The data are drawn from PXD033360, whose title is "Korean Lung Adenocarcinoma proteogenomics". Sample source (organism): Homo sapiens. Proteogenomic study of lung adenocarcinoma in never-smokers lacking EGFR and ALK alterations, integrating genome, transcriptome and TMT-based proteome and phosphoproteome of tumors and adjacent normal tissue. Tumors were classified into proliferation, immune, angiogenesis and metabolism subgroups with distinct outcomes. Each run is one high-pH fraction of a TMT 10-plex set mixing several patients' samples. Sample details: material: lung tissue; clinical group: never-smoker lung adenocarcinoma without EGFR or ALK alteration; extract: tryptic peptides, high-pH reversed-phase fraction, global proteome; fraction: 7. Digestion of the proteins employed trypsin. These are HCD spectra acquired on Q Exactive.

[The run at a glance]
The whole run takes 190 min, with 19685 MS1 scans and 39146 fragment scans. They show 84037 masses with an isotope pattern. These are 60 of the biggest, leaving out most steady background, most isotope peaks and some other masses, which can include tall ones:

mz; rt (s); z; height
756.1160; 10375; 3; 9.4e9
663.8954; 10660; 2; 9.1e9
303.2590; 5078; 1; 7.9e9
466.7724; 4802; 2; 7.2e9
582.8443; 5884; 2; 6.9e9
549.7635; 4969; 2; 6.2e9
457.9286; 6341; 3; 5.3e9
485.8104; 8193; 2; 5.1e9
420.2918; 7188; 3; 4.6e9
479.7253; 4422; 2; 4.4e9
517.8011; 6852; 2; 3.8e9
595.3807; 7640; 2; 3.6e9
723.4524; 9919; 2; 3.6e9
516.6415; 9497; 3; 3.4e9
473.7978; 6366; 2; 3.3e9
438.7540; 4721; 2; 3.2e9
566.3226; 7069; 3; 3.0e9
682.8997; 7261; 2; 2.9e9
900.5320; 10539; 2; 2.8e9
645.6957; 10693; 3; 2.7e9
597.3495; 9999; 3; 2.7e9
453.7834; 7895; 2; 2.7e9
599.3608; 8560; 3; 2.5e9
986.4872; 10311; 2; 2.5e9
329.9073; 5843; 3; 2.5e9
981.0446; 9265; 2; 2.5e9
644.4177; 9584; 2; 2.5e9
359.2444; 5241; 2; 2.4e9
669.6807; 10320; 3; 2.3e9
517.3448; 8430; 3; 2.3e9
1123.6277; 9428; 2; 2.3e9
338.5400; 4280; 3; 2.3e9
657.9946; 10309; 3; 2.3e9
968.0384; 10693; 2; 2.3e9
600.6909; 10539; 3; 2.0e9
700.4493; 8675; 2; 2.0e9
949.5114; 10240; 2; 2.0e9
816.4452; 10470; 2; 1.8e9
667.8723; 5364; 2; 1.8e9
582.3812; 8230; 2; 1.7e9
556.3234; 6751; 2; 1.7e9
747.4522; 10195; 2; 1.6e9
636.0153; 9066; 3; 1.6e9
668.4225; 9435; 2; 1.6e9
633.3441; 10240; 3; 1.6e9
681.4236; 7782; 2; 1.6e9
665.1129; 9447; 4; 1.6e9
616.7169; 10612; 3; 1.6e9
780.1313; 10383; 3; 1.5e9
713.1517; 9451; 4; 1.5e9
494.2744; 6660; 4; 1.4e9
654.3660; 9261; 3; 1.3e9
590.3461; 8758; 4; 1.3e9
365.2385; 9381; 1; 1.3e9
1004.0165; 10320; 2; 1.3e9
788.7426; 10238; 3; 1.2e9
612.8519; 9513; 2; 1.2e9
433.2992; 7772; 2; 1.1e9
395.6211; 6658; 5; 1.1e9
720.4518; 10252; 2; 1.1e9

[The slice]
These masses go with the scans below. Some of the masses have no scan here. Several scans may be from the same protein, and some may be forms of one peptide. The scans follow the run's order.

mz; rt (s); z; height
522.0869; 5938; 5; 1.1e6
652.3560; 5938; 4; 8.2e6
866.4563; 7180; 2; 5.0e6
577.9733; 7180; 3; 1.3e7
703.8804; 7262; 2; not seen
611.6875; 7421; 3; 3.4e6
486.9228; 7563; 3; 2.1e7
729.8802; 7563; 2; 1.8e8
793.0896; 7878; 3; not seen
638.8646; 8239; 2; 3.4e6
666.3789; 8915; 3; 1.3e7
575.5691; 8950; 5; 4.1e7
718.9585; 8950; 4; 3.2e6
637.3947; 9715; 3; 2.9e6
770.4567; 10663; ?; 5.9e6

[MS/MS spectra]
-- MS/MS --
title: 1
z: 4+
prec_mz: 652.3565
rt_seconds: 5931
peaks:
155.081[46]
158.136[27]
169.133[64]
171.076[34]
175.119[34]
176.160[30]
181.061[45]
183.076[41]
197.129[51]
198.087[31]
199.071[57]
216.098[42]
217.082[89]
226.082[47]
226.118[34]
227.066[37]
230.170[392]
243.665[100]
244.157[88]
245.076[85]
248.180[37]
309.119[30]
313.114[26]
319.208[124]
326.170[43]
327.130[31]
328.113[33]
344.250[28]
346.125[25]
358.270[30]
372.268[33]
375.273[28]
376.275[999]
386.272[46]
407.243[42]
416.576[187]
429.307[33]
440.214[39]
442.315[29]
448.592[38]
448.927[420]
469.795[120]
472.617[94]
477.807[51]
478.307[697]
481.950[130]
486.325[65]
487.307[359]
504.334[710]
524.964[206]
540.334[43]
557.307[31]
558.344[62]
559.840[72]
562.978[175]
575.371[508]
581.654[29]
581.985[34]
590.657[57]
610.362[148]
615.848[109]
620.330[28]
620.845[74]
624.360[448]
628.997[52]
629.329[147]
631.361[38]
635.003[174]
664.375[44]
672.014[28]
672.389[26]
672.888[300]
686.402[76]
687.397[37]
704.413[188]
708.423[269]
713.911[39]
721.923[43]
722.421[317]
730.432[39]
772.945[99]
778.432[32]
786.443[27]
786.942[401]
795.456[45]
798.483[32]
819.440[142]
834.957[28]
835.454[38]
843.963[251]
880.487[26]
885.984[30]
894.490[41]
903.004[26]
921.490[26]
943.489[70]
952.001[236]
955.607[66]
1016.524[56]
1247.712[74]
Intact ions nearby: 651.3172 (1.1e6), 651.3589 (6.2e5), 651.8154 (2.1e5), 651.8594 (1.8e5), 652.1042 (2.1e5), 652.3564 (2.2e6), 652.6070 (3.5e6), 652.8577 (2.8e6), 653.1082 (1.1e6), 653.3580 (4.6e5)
Candidate peptides:
1. [TMT6plex]-RK[TMT6plex]PDYEPVENTDEAQK[TMT6plex]: 99%
Assignments: 169.13 internal-PV-28, 197.13 internal-PV, 198.09 internal-NT-18, 199.07 internal-TD-18, 216.10 internal-NT, 217.08 internal-TD, 227.07 internal-DE-18, 230.17 tag ion, 244.16 y2-17(2+), 245.08 internal-DE, 319.21 b4(3+), 326.17 internal-EPV, 328.11 internal-TDE-18, 346.13 internal-TDE, 372.27 b2(2+), 376.28 y1, 386.27 b1, 416.58 b6(3+), 440.21 internal-PVEN, 448.93 b7(3+), 469.80 b4-17(2+), 478.31 b4(2+), 481.95 b8(3+), 486.33 y2-18, 487.31 y2-17, 504.33 y2, 524.96 b9(3+), 558.34 y3-17, 559.84 b5(2+), 562.98 b10(3+), 575.37 y3, 615.85 b6-17(2+), 624.36 b6(2+), 635.00 b12(3+), 664.38 b7-17(2+), 672.89 b7(2+), 686.40 y4-18, 704.41 y4, 713.91 b8-17(2+), 722.42 b8(2+), 778.43 b9-17(2+), 786.94 b9(2+), 819.44 y5, 834.96 b10-18(2+), 835.45 b10-17(2+), 843.96 b10(2+), 894.49 b11(2+), 943.49 b12-17(2+), 952.00 b12(2+), 955.61 b4, 1016.52 b13(2+), 1247.71 b6

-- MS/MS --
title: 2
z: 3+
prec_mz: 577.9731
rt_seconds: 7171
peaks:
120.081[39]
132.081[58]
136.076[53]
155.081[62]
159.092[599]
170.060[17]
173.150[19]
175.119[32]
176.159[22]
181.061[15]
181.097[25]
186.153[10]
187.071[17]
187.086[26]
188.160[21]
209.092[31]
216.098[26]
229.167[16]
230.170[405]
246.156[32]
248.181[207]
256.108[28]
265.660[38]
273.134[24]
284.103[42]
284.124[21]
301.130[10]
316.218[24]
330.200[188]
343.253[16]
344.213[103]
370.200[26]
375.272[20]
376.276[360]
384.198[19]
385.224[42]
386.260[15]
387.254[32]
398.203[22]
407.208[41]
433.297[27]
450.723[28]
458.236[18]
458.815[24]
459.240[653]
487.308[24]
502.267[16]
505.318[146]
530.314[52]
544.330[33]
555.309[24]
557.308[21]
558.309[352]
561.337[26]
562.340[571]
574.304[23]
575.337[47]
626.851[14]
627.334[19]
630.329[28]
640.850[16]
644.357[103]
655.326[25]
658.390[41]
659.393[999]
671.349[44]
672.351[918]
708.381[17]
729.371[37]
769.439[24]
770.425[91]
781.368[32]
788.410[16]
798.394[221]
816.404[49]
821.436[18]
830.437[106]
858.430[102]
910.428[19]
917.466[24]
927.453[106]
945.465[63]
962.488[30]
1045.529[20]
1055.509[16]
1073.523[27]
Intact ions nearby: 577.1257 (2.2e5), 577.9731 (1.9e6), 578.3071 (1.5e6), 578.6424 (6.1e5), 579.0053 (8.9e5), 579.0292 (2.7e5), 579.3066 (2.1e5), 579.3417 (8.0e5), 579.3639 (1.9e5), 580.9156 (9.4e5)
Candidate peptides:
1. [TMT6plex]-NDVNWSQPGEK[TMT6plex]: 99%
Assignments: 155.08 internal-PG, 159.09 imm W, 187.07 internal-GE, 216.10 internal-SQ, 230.17 tag ion, 273.13 internal-NW-28, 284.12 internal-PGE, 301.13 internal-NW, 316.22 a1, 330.20 y4(2+), 344.21 b1, 376.28 y1, 385.22 y5-18(2+), 459.24 b2, 487.31 y2-18, 505.32 y2, 530.31 a3, 544.33 y3-18, 558.31 b3, 562.34 y3, 644.36 a4, 655.33 b4-17, 659.39 y4, 672.35 b4, 769.44 y5-18, 770.43 y5-17, 830.44 a5, 858.43 b5, 917.47 a6, 927.45 b6-18, 945.47 b6, 1045.53 a7, 1055.51 b7-18, 1073.52 b7

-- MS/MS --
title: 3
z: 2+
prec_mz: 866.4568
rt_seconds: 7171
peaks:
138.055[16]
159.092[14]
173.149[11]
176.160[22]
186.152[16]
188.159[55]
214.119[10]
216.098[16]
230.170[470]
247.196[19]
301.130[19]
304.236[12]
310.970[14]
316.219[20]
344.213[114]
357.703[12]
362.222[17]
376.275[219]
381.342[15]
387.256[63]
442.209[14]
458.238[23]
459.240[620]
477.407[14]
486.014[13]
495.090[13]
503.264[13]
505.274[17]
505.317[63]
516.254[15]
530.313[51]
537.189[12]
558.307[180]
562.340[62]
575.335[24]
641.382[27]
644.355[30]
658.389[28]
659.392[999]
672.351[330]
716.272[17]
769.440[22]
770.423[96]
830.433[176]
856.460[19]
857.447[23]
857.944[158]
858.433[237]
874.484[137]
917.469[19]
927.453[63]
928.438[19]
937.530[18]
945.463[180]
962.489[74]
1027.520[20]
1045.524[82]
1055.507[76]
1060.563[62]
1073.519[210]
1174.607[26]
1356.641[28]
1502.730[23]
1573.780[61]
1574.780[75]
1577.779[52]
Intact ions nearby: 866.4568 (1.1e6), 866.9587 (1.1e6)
The same neutral mass as scan 2, at another charge and at about the same time. Recurring here: that scan's b4, b5, b6, b7, y1, y2, y3 and y4.
Candidate peptides:
1. [TMT6plex]-NDVNWSQPGEK[TMT6plex]: 99%
Assignments: 159.09 imm W, 214.12 internal-VN, 216.10 internal-SQ, 230.17 tag ion, 301.13 internal-NW, 316.22 a1, 344.21 b1, 376.28 y1, 442.21 b2-17, 459.24 b2, 505.32 y2, 530.31 a3, 558.31 b3, 562.34 y3, 641.38 y4-18, 644.36 a4, 659.39 y4, 672.35 b4, 769.44 y5-18, 770.42 y5-17, 830.43 a5, 857.45 prec-18(2+), 857.94 prec-17(2+), 858.43 b5, 874.48 y6, 917.47 a6, 927.45 b6-18, 928.44 b6-17, 945.46 b6, 1045.52 a7, 1055.51 b7-18, 1060.56 y7, 1073.52 b7, 1174.61 y8, 1356.64 b10

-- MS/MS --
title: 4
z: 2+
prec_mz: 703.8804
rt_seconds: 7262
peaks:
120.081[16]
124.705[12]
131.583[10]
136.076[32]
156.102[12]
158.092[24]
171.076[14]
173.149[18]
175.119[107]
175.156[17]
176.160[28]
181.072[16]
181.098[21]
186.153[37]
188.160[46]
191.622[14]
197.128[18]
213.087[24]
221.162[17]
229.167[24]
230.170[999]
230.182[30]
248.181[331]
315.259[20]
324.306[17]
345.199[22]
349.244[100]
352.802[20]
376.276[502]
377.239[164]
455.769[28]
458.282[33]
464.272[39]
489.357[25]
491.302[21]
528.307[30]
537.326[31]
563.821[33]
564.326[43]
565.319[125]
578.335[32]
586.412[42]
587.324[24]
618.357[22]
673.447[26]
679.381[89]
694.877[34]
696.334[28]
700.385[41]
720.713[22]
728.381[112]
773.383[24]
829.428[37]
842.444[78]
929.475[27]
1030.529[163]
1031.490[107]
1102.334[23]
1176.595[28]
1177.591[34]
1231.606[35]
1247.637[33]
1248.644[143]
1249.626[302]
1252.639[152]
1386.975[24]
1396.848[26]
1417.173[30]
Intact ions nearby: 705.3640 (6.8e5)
Candidate peptides:
1. [TMT6plex]-FSTYTSDK[TMT6plex]: 99%
Assignments: 120.08 imm F, 136.08 imm Y, 230.17 tag ion, 349.24 a1, 376.28 y1, 377.24 b1, 464.27 b2, 491.30 y2, 537.33 a3, 565.32 b3, 578.34 y3, 679.38 y4, 694.88 prec-18(2+), 700.39 a4, 728.38 b4, 829.43 b5, 842.44 y5, 1030.53 y7, 1031.49 b7

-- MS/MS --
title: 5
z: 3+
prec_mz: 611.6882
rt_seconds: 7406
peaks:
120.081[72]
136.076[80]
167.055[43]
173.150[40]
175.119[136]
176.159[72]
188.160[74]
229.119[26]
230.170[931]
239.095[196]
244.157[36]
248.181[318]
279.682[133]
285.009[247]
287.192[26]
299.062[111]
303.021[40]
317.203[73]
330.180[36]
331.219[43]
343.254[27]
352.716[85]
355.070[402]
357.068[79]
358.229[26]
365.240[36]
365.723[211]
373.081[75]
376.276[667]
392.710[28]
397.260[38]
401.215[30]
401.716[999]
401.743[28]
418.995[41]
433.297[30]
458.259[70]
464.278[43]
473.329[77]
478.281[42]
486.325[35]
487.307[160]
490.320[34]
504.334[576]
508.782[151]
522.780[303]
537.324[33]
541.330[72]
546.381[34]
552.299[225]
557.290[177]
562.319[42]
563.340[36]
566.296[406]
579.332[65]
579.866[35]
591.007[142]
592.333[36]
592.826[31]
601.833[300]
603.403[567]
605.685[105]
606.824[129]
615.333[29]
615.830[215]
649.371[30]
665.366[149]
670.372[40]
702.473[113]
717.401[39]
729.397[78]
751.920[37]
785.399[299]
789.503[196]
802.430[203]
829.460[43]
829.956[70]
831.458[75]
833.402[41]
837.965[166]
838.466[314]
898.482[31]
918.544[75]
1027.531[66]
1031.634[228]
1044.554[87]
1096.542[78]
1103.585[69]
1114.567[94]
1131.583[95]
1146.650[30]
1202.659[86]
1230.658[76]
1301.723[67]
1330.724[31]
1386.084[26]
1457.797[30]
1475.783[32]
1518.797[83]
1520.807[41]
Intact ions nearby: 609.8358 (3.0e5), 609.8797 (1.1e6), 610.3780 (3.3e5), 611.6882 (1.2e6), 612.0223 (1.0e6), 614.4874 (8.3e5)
Candidate peptides:
1. [TMT6plex]-TAREDLESVVQK[TMT6plex]: 99%
Assignments: 229.12 internal-DL, 230.17 tag ion, 244.16 y2-17(2+), 279.68 b3(2+), 331.22 b1, 376.28 y1, 392.71 b5-18(2+), 401.72 b5(2+), 458.26 b6(2+), 486.33 y2-18, 487.31 y2-17, 504.33 y2, 522.78 b7(2+), 541.33 b3-17, 557.29 b8-18(2+), 566.30 b8(2+), 603.40 y3, 605.69 prec-18(3+), 606.82 b9-18(2+), 615.83 b9(2+), 665.37 b10(2+), 670.37 b4-17, 702.47 y4, 729.40 b11(2+), 751.92 y11(2+), 785.40 b5-17, 789.50 y5, 802.43 b5, 898.48 b6-17, 918.54 y6, 1027.53 b7-17, 1031.63 y7, 1044.55 b7, 1103.59 a8, 1114.57 b8-17, 1131.58 b8, 1146.65 y8, 1202.66 a9, 1230.66 b9

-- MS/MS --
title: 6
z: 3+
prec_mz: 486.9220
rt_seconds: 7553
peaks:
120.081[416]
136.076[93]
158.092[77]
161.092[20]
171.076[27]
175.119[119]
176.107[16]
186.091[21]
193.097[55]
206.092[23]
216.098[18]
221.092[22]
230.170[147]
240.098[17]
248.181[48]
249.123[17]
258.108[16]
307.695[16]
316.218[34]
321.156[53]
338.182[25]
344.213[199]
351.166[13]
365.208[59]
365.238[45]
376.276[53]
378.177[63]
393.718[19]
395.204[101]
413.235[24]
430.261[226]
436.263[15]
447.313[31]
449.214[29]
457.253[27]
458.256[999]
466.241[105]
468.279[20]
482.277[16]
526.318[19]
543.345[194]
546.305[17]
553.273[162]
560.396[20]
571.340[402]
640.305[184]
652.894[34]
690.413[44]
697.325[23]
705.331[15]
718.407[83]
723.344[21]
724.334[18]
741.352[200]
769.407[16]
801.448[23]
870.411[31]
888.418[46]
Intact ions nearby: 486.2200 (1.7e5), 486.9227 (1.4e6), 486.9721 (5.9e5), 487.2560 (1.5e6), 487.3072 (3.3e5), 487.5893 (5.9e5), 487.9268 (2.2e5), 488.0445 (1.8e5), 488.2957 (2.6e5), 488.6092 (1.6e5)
Candidate peptides:
1. [TMT6plex]-NNLFTSSAGYR: 99%
Assignments: 120.08 imm F, 136.08 imm Y, 158.09 y1-17, 175.12 y1, 193.10 internal-GY-28, 216.10 internal-SAG, 221.09 internal-GY, 230.17 tag ion, 249.12 internal-FT, 316.22 a1, 321.16 y2-17, 338.18 y2, 344.21 b1, 378.18 y3-17, 395.20 y3, 430.26 a2, 449.21 y4-17, 458.26 b2, 466.24 y4, 543.35 a3, 553.27 y5, 571.34 b3, 640.31 y6, 690.41 a4, 718.41 b4, 723.34 y7-18, 741.35 y7, 801.45 b5-18, 870.41 y8-18, 888.42 y8

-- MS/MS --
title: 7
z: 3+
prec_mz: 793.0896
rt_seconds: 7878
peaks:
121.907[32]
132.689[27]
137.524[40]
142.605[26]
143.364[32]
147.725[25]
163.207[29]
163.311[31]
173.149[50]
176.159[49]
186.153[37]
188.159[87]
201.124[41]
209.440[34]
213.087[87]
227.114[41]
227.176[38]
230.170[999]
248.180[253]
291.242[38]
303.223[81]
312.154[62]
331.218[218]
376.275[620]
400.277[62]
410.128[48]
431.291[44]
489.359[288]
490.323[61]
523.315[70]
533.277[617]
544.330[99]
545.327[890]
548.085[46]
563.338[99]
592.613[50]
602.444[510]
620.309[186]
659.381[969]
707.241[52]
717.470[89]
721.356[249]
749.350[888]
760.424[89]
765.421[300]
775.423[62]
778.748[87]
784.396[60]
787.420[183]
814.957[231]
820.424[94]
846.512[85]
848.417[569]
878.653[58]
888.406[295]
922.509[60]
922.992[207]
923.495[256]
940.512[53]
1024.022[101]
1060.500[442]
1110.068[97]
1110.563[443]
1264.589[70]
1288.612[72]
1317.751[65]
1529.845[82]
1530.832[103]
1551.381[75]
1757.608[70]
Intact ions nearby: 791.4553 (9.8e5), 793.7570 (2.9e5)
Candidate peptides:
1. [TMT6plex]-TSDSEVPDVESREDLIK[TMT6plex]: 99%
Assignments: 213.09 internal-PD, 227.18 internal-LI, 230.17 tag ion, 303.22 a1, 312.15 internal-VPD, 331.22 b1, 376.28 y1, 489.36 y2, 533.28 b3, 545.33 y7(2+), 602.44 y3, 620.31 b4, 659.38 y9(2+), 717.47 y4, 721.36 a5, 749.35 b5, 765.42 y11(2+), 814.96 y12(2+), 820.42 a6, 846.51 y5, 848.42 b6, 888.41 b14(2+), 922.99 y14(2+), 923.50 y14(2+)+i, 1024.02 y16(2+), 1060.50 b8, 1288.61 b10, 1317.75 y9, 1529.85 y11

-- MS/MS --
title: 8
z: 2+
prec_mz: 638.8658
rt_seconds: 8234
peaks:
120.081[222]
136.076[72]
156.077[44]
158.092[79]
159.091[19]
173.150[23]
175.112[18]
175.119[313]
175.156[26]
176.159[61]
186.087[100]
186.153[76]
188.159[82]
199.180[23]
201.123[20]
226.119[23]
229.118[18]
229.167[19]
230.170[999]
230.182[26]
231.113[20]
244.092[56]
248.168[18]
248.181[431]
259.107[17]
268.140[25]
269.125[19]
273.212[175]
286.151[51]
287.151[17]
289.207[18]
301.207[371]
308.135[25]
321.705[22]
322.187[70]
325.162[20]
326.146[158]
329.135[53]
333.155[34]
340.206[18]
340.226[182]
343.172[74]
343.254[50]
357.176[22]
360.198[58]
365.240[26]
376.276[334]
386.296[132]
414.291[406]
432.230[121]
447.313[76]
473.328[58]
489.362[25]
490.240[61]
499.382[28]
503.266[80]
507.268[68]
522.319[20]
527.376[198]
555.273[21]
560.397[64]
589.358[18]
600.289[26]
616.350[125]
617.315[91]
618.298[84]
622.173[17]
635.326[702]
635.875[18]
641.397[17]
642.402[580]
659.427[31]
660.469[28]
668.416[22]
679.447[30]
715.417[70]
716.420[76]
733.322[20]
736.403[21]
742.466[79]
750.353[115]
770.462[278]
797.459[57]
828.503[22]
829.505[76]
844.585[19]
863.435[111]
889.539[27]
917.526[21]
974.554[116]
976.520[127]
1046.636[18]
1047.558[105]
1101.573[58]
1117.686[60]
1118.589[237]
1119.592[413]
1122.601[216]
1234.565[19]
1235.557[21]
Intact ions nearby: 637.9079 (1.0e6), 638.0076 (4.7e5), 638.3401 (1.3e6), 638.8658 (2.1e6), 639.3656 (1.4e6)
Candidate peptides:
1. [TMT6plex]-AIIDQFGQR: 99%
Assignments: 120.08 imm F, 158.09 y1-17, 175.12 y1, 186.09 internal-GQ, 201.12 internal-ID-28, 229.12 internal-ID, 230.17 tag ion, 244.09 internal-DQ, 273.21 a1, 286.15 y2-17, 301.21 b1, 333.16 internal-QFG, 343.17 y3-17, 357.18 internal-IDQ, 360.20 y3, 386.30 a2, 414.29 b2, 490.24 y4-17, 499.38 a3, 507.27 y4, 527.38 b3, 618.30 y5-17, 635.33 y5, 642.40 b4, 733.32 y6-17, 742.47 a5, 750.35 y6, 770.46 b5, 863.44 y7, 889.54 a6, 917.53 b6, 974.55 b7, 976.52 y8

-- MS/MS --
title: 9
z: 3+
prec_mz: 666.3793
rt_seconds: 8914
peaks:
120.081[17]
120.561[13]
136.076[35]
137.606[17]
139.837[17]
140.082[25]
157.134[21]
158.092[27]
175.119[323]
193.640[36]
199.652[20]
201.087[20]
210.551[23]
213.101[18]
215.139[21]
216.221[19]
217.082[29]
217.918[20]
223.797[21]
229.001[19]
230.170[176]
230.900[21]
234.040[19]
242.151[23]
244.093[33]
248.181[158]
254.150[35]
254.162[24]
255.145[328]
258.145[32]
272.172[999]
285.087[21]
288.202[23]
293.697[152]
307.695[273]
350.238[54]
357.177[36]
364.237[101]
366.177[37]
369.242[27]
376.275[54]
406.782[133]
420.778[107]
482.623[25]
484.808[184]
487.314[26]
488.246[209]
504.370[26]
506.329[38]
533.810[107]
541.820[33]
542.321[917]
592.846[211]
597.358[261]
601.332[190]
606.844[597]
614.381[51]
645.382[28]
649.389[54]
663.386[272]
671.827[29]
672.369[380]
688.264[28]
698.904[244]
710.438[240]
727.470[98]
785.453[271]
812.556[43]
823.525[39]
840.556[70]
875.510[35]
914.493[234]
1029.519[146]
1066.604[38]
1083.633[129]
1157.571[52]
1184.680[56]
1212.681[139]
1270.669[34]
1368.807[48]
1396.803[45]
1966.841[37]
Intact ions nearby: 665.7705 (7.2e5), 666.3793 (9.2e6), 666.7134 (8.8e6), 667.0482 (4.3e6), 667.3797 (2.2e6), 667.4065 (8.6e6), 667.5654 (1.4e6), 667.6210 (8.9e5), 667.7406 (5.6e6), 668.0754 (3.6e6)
Candidate peptides:
1. [TMT6plex]-RVELLQDELALSEPR: 99%
Assignments: 158.09 y1-17, 175.12 y1, 193.64 b1(2+), 217.08 internal-SE, 230.17 tag ion, 242.15 internal-LQ, 244.09 internal-QD, 254.16 y2-18, 255.15 y2-17, 272.17 y2, 307.70 b3(2+), 357.18 internal-LQD, 364.24 b4(2+), 420.78 b5(2+), 484.81 b6(2+), 488.25 y4, 533.81 b7-17(2+), 542.32 b7(2+), 597.36 b3-17, 601.33 y5, 606.84 b8(2+), 614.38 b3, 663.39 b9(2+), 672.37 y6, 698.90 b10(2+), 710.44 b4-17, 727.47 b4, 785.45 y7, 812.56 a5, 823.53 b5-17, 840.56 b5, 914.49 y8, 1029.52 y9, 1066.60 b7-17, 1083.63 b7, 1157.57 y10, 1184.68 a8, 1212.68 b8, 1270.67 y11, 1368.81 a10, 1396.80 b10

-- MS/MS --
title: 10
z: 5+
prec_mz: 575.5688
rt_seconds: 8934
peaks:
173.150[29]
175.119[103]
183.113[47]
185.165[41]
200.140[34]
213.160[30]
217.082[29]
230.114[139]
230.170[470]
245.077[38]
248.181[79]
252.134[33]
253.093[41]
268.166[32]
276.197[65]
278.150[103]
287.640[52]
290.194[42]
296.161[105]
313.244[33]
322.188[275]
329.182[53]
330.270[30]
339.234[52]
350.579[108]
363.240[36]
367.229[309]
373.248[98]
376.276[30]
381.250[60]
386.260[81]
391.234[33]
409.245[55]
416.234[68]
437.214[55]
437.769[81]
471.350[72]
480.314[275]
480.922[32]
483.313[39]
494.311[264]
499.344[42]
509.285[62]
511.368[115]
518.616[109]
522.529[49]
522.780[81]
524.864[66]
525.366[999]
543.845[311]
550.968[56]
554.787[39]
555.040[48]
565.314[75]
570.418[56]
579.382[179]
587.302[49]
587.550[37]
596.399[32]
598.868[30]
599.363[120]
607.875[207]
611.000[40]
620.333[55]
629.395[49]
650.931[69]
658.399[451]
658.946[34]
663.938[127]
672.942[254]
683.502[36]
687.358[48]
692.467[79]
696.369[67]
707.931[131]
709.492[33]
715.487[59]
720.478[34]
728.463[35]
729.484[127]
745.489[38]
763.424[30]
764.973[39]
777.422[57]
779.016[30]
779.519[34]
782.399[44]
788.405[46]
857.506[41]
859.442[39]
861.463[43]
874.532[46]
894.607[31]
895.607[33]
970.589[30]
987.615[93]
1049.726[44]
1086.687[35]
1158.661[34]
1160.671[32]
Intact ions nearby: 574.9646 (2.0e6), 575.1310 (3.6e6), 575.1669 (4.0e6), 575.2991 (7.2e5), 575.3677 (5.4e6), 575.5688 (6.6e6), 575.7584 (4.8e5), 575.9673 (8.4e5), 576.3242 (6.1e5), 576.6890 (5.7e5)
Candidate peptides:
1. [TMT6plex]-HIVLK[TMT6plex]PPTIVTQVIEVNK[TMT6plex]R via the M+2 peak: 99%
Assignments: 175.12 y1, 185.17 internal-IV-28, 213.16 internal-IV, 230.11 internal-TQ, 230.17 tag ion, 278.15 internal-PPT-18, 290.19 b3(2+), 296.16 internal-PPT, 329.18 internal-VTQ, 339.23 a1, 350.58 b5(3+), 367.23 b1, 373.25 y4(2+), 409.25 internal-PPTI, 437.77 y5(2+), 471.35 internal-LK[TMT6plex], 480.31 b2, 494.31 y6(2+), 525.37 b5(2+), 543.85 y7(2+), 570.42 internal-VLK[TMT6plex], 579.38 b3, 598.87 y8-18(2+), 599.36 y8-17(2+), 607.88 y8(2+), 629.40 y3-17, 658.40 y9(2+), 663.94 b8-18(2+), 672.94 b8(2+), 683.50 internal-IVLK[TMT6plex], 692.47 b4, 707.93 y10(2+), 720.48 b9-18(2+), 728.46 y4-17, 729.48 b9(2+), 745.49 y4, 779.02 b10(2+), 779.52 b10(2+)+i, 857.51 y5-17, 874.53 y5, 970.59 y6-17, 987.62 y6, 1049.73 b5, 1086.69 y7

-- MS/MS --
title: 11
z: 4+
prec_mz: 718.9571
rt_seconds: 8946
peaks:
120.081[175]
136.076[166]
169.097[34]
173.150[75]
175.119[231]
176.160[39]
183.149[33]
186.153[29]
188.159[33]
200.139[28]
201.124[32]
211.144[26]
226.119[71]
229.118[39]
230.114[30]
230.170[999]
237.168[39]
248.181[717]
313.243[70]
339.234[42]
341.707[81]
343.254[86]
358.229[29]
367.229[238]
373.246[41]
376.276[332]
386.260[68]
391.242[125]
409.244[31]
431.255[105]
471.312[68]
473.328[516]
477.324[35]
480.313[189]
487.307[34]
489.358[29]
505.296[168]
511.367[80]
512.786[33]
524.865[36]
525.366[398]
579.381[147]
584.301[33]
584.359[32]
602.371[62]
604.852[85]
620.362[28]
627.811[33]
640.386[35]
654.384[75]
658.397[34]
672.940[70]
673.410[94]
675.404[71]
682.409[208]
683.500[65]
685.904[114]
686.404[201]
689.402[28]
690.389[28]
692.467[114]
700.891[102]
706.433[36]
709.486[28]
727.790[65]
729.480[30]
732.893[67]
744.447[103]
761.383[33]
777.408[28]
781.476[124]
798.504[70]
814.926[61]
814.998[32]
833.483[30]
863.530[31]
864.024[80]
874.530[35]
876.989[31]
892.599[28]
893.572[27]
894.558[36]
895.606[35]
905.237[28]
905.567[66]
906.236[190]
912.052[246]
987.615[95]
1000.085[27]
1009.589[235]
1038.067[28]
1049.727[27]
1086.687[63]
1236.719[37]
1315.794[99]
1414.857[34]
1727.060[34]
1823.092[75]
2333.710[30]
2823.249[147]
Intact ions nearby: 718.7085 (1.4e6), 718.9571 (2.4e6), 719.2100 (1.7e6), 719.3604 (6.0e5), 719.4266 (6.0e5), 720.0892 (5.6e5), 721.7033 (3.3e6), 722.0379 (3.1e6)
Candidate peptides:
1. [TMT6plex]-HIVLK[TMT6plex]PPTIVTQVIEVNK[TMT6plex]R via the M+1 peak: 99%
Assignments: 175.12 y1, 230.17 tag ion, 339.23 a1, 367.23 b1, 373.25 y4(2+), 409.24 internal-PPTI, 480.31 b2, 525.37 b5(2+), 579.38 b3, 658.40 y9(2+), 672.94 b8(2+), 683.50 internal-IVLK[TMT6plex], 692.47 b4, 729.48 b9(2+), 815.00 y12(2+), 863.53 y13(2+), 864.02 y13(2+)+i, 874.53 y5, 893.57 b12(2+), 912.05 y14(2+), 987.62 y6, 1049.73 b5, 1086.69 y7, 1315.79 y9, 1414.86 y10, 1823.09 y14

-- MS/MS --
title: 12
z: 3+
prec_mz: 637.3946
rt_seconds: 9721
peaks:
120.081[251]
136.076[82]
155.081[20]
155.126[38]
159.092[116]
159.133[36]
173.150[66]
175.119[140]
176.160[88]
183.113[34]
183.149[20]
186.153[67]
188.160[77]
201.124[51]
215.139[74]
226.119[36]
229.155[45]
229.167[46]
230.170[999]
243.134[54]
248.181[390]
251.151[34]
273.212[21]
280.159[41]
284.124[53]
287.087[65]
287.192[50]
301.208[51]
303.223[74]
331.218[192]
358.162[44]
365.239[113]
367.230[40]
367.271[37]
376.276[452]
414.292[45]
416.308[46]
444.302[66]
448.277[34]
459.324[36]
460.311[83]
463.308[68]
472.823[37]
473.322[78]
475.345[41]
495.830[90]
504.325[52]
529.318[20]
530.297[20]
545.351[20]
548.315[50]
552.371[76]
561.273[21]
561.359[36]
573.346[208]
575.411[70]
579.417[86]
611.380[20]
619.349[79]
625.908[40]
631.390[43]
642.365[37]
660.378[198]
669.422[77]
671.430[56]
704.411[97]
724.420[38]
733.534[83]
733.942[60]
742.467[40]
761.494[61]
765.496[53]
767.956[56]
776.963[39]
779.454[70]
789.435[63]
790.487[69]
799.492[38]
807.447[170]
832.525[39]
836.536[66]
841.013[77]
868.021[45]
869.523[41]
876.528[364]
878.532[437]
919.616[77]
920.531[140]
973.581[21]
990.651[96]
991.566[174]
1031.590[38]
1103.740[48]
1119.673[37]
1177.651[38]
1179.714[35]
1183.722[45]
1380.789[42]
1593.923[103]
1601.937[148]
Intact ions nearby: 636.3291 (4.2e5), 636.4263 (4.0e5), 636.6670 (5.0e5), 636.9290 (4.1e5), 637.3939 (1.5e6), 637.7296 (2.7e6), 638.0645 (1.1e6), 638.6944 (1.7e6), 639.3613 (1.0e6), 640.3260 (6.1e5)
Candidate peptides:
1. [TMT6plex]-TLESFLAWK[TMT6plex]K[TMT6plex]: 99%
Assignments: 120.08 imm F, 159.09 imm W, 230.17 tag ion, 303.22 a1, 331.22 b1, 367.27 y2(2+), 376.28 y1, 416.31 a2, 444.30 b2, 460.31 y3(2+), 495.83 y4(2+), 545.35 a3, 552.37 y5(2+), 573.35 b3, 625.91 y6(2+), 631.39 prec-18(3+), 642.37 b4-18, 660.38 b4, 669.42 y7(2+), 733.53 y2, 733.94 y8(2+), 767.96 b9(2+), 779.45 a5, 789.44 b5-18, 790.49 y9(2+), 807.45 b5, 919.62 y3, 920.53 b6, 990.65 y4, 991.57 b7, 1103.74 y5, 1177.65 b8

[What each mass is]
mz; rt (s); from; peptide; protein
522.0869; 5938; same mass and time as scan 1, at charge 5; [TMT6plex]-RK[TMT6plex]PDYEPVENTDEAQK[TMT6plex]; ARFGAP3
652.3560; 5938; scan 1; [TMT6plex]-RK[TMT6plex]PDYEPVENTDEAQK[TMT6plex]; ARFGAP3
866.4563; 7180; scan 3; [TMT6plex]-NDVNWSQPGEK[TMT6plex]; PICALM
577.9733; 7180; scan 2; [TMT6plex]-NDVNWSQPGEK[TMT6plex]; PICALM
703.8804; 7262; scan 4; [TMT6plex]-FSTYTSDK[TMT6plex]; ZC3H15
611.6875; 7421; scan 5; [TMT6plex]-TAREDLESVVQK[TMT6plex]; CHM
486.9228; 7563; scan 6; [TMT6plex]-NNLFTSSAGYR; COL6A3
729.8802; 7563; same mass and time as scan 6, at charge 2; [TMT6plex]-NNLFTSSAGYR; COL6A3
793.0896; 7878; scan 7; [TMT6plex]-TSDSEVPDVESREDLIK[TMT6plex]; PPP1R21
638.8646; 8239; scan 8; [TMT6plex]-AIIDQFGQR; CHM
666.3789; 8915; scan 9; [TMT6plex]-RVELLQDELALSEPR; PPP1R21
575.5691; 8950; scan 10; [TMT6plex]-HIVLK[TMT6plex]PPTIVTQVIEVNK[TMT6plex]R via the M+2 peak; COL6A3
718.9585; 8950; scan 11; [TMT6plex]-HIVLK[TMT6plex]PPTIVTQVIEVNK[TMT6plex]R via the M+1 peak; COL6A3
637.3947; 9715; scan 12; [TMT6plex]-TLESFLAWK[TMT6plex]K[TMT6plex]; ZC3H15
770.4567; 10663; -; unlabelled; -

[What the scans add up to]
- Scans 4 and 12: 2 peptides of Zinc finger CCCH domain-containing protein 15 (ZC3H15, Q8WU90). These scans cover residues 251-260 and 355-362 of its 426 residues.
- Scans 5 and 8: 2 peptides of Rab proteins geranylgeranyltransferase component A 1 (CHM, P24386). These scans cover residues 418-426 and 515-526 of its 653 residues.
- Scans 6, 10 and 11: 2 peptides of Collagen alpha-3(VI) chain (COL6A3, P12111). These scans cover residues 426-444 and 534-544 of its 3177 residues.
- Scans 7 and 9: 2 peptides of Protein phosphatase 1 regulatory subunit 21 (PPP1R21, Q6ZMI0). These scans cover residues 72-86 and 652-668 of its 780 residues.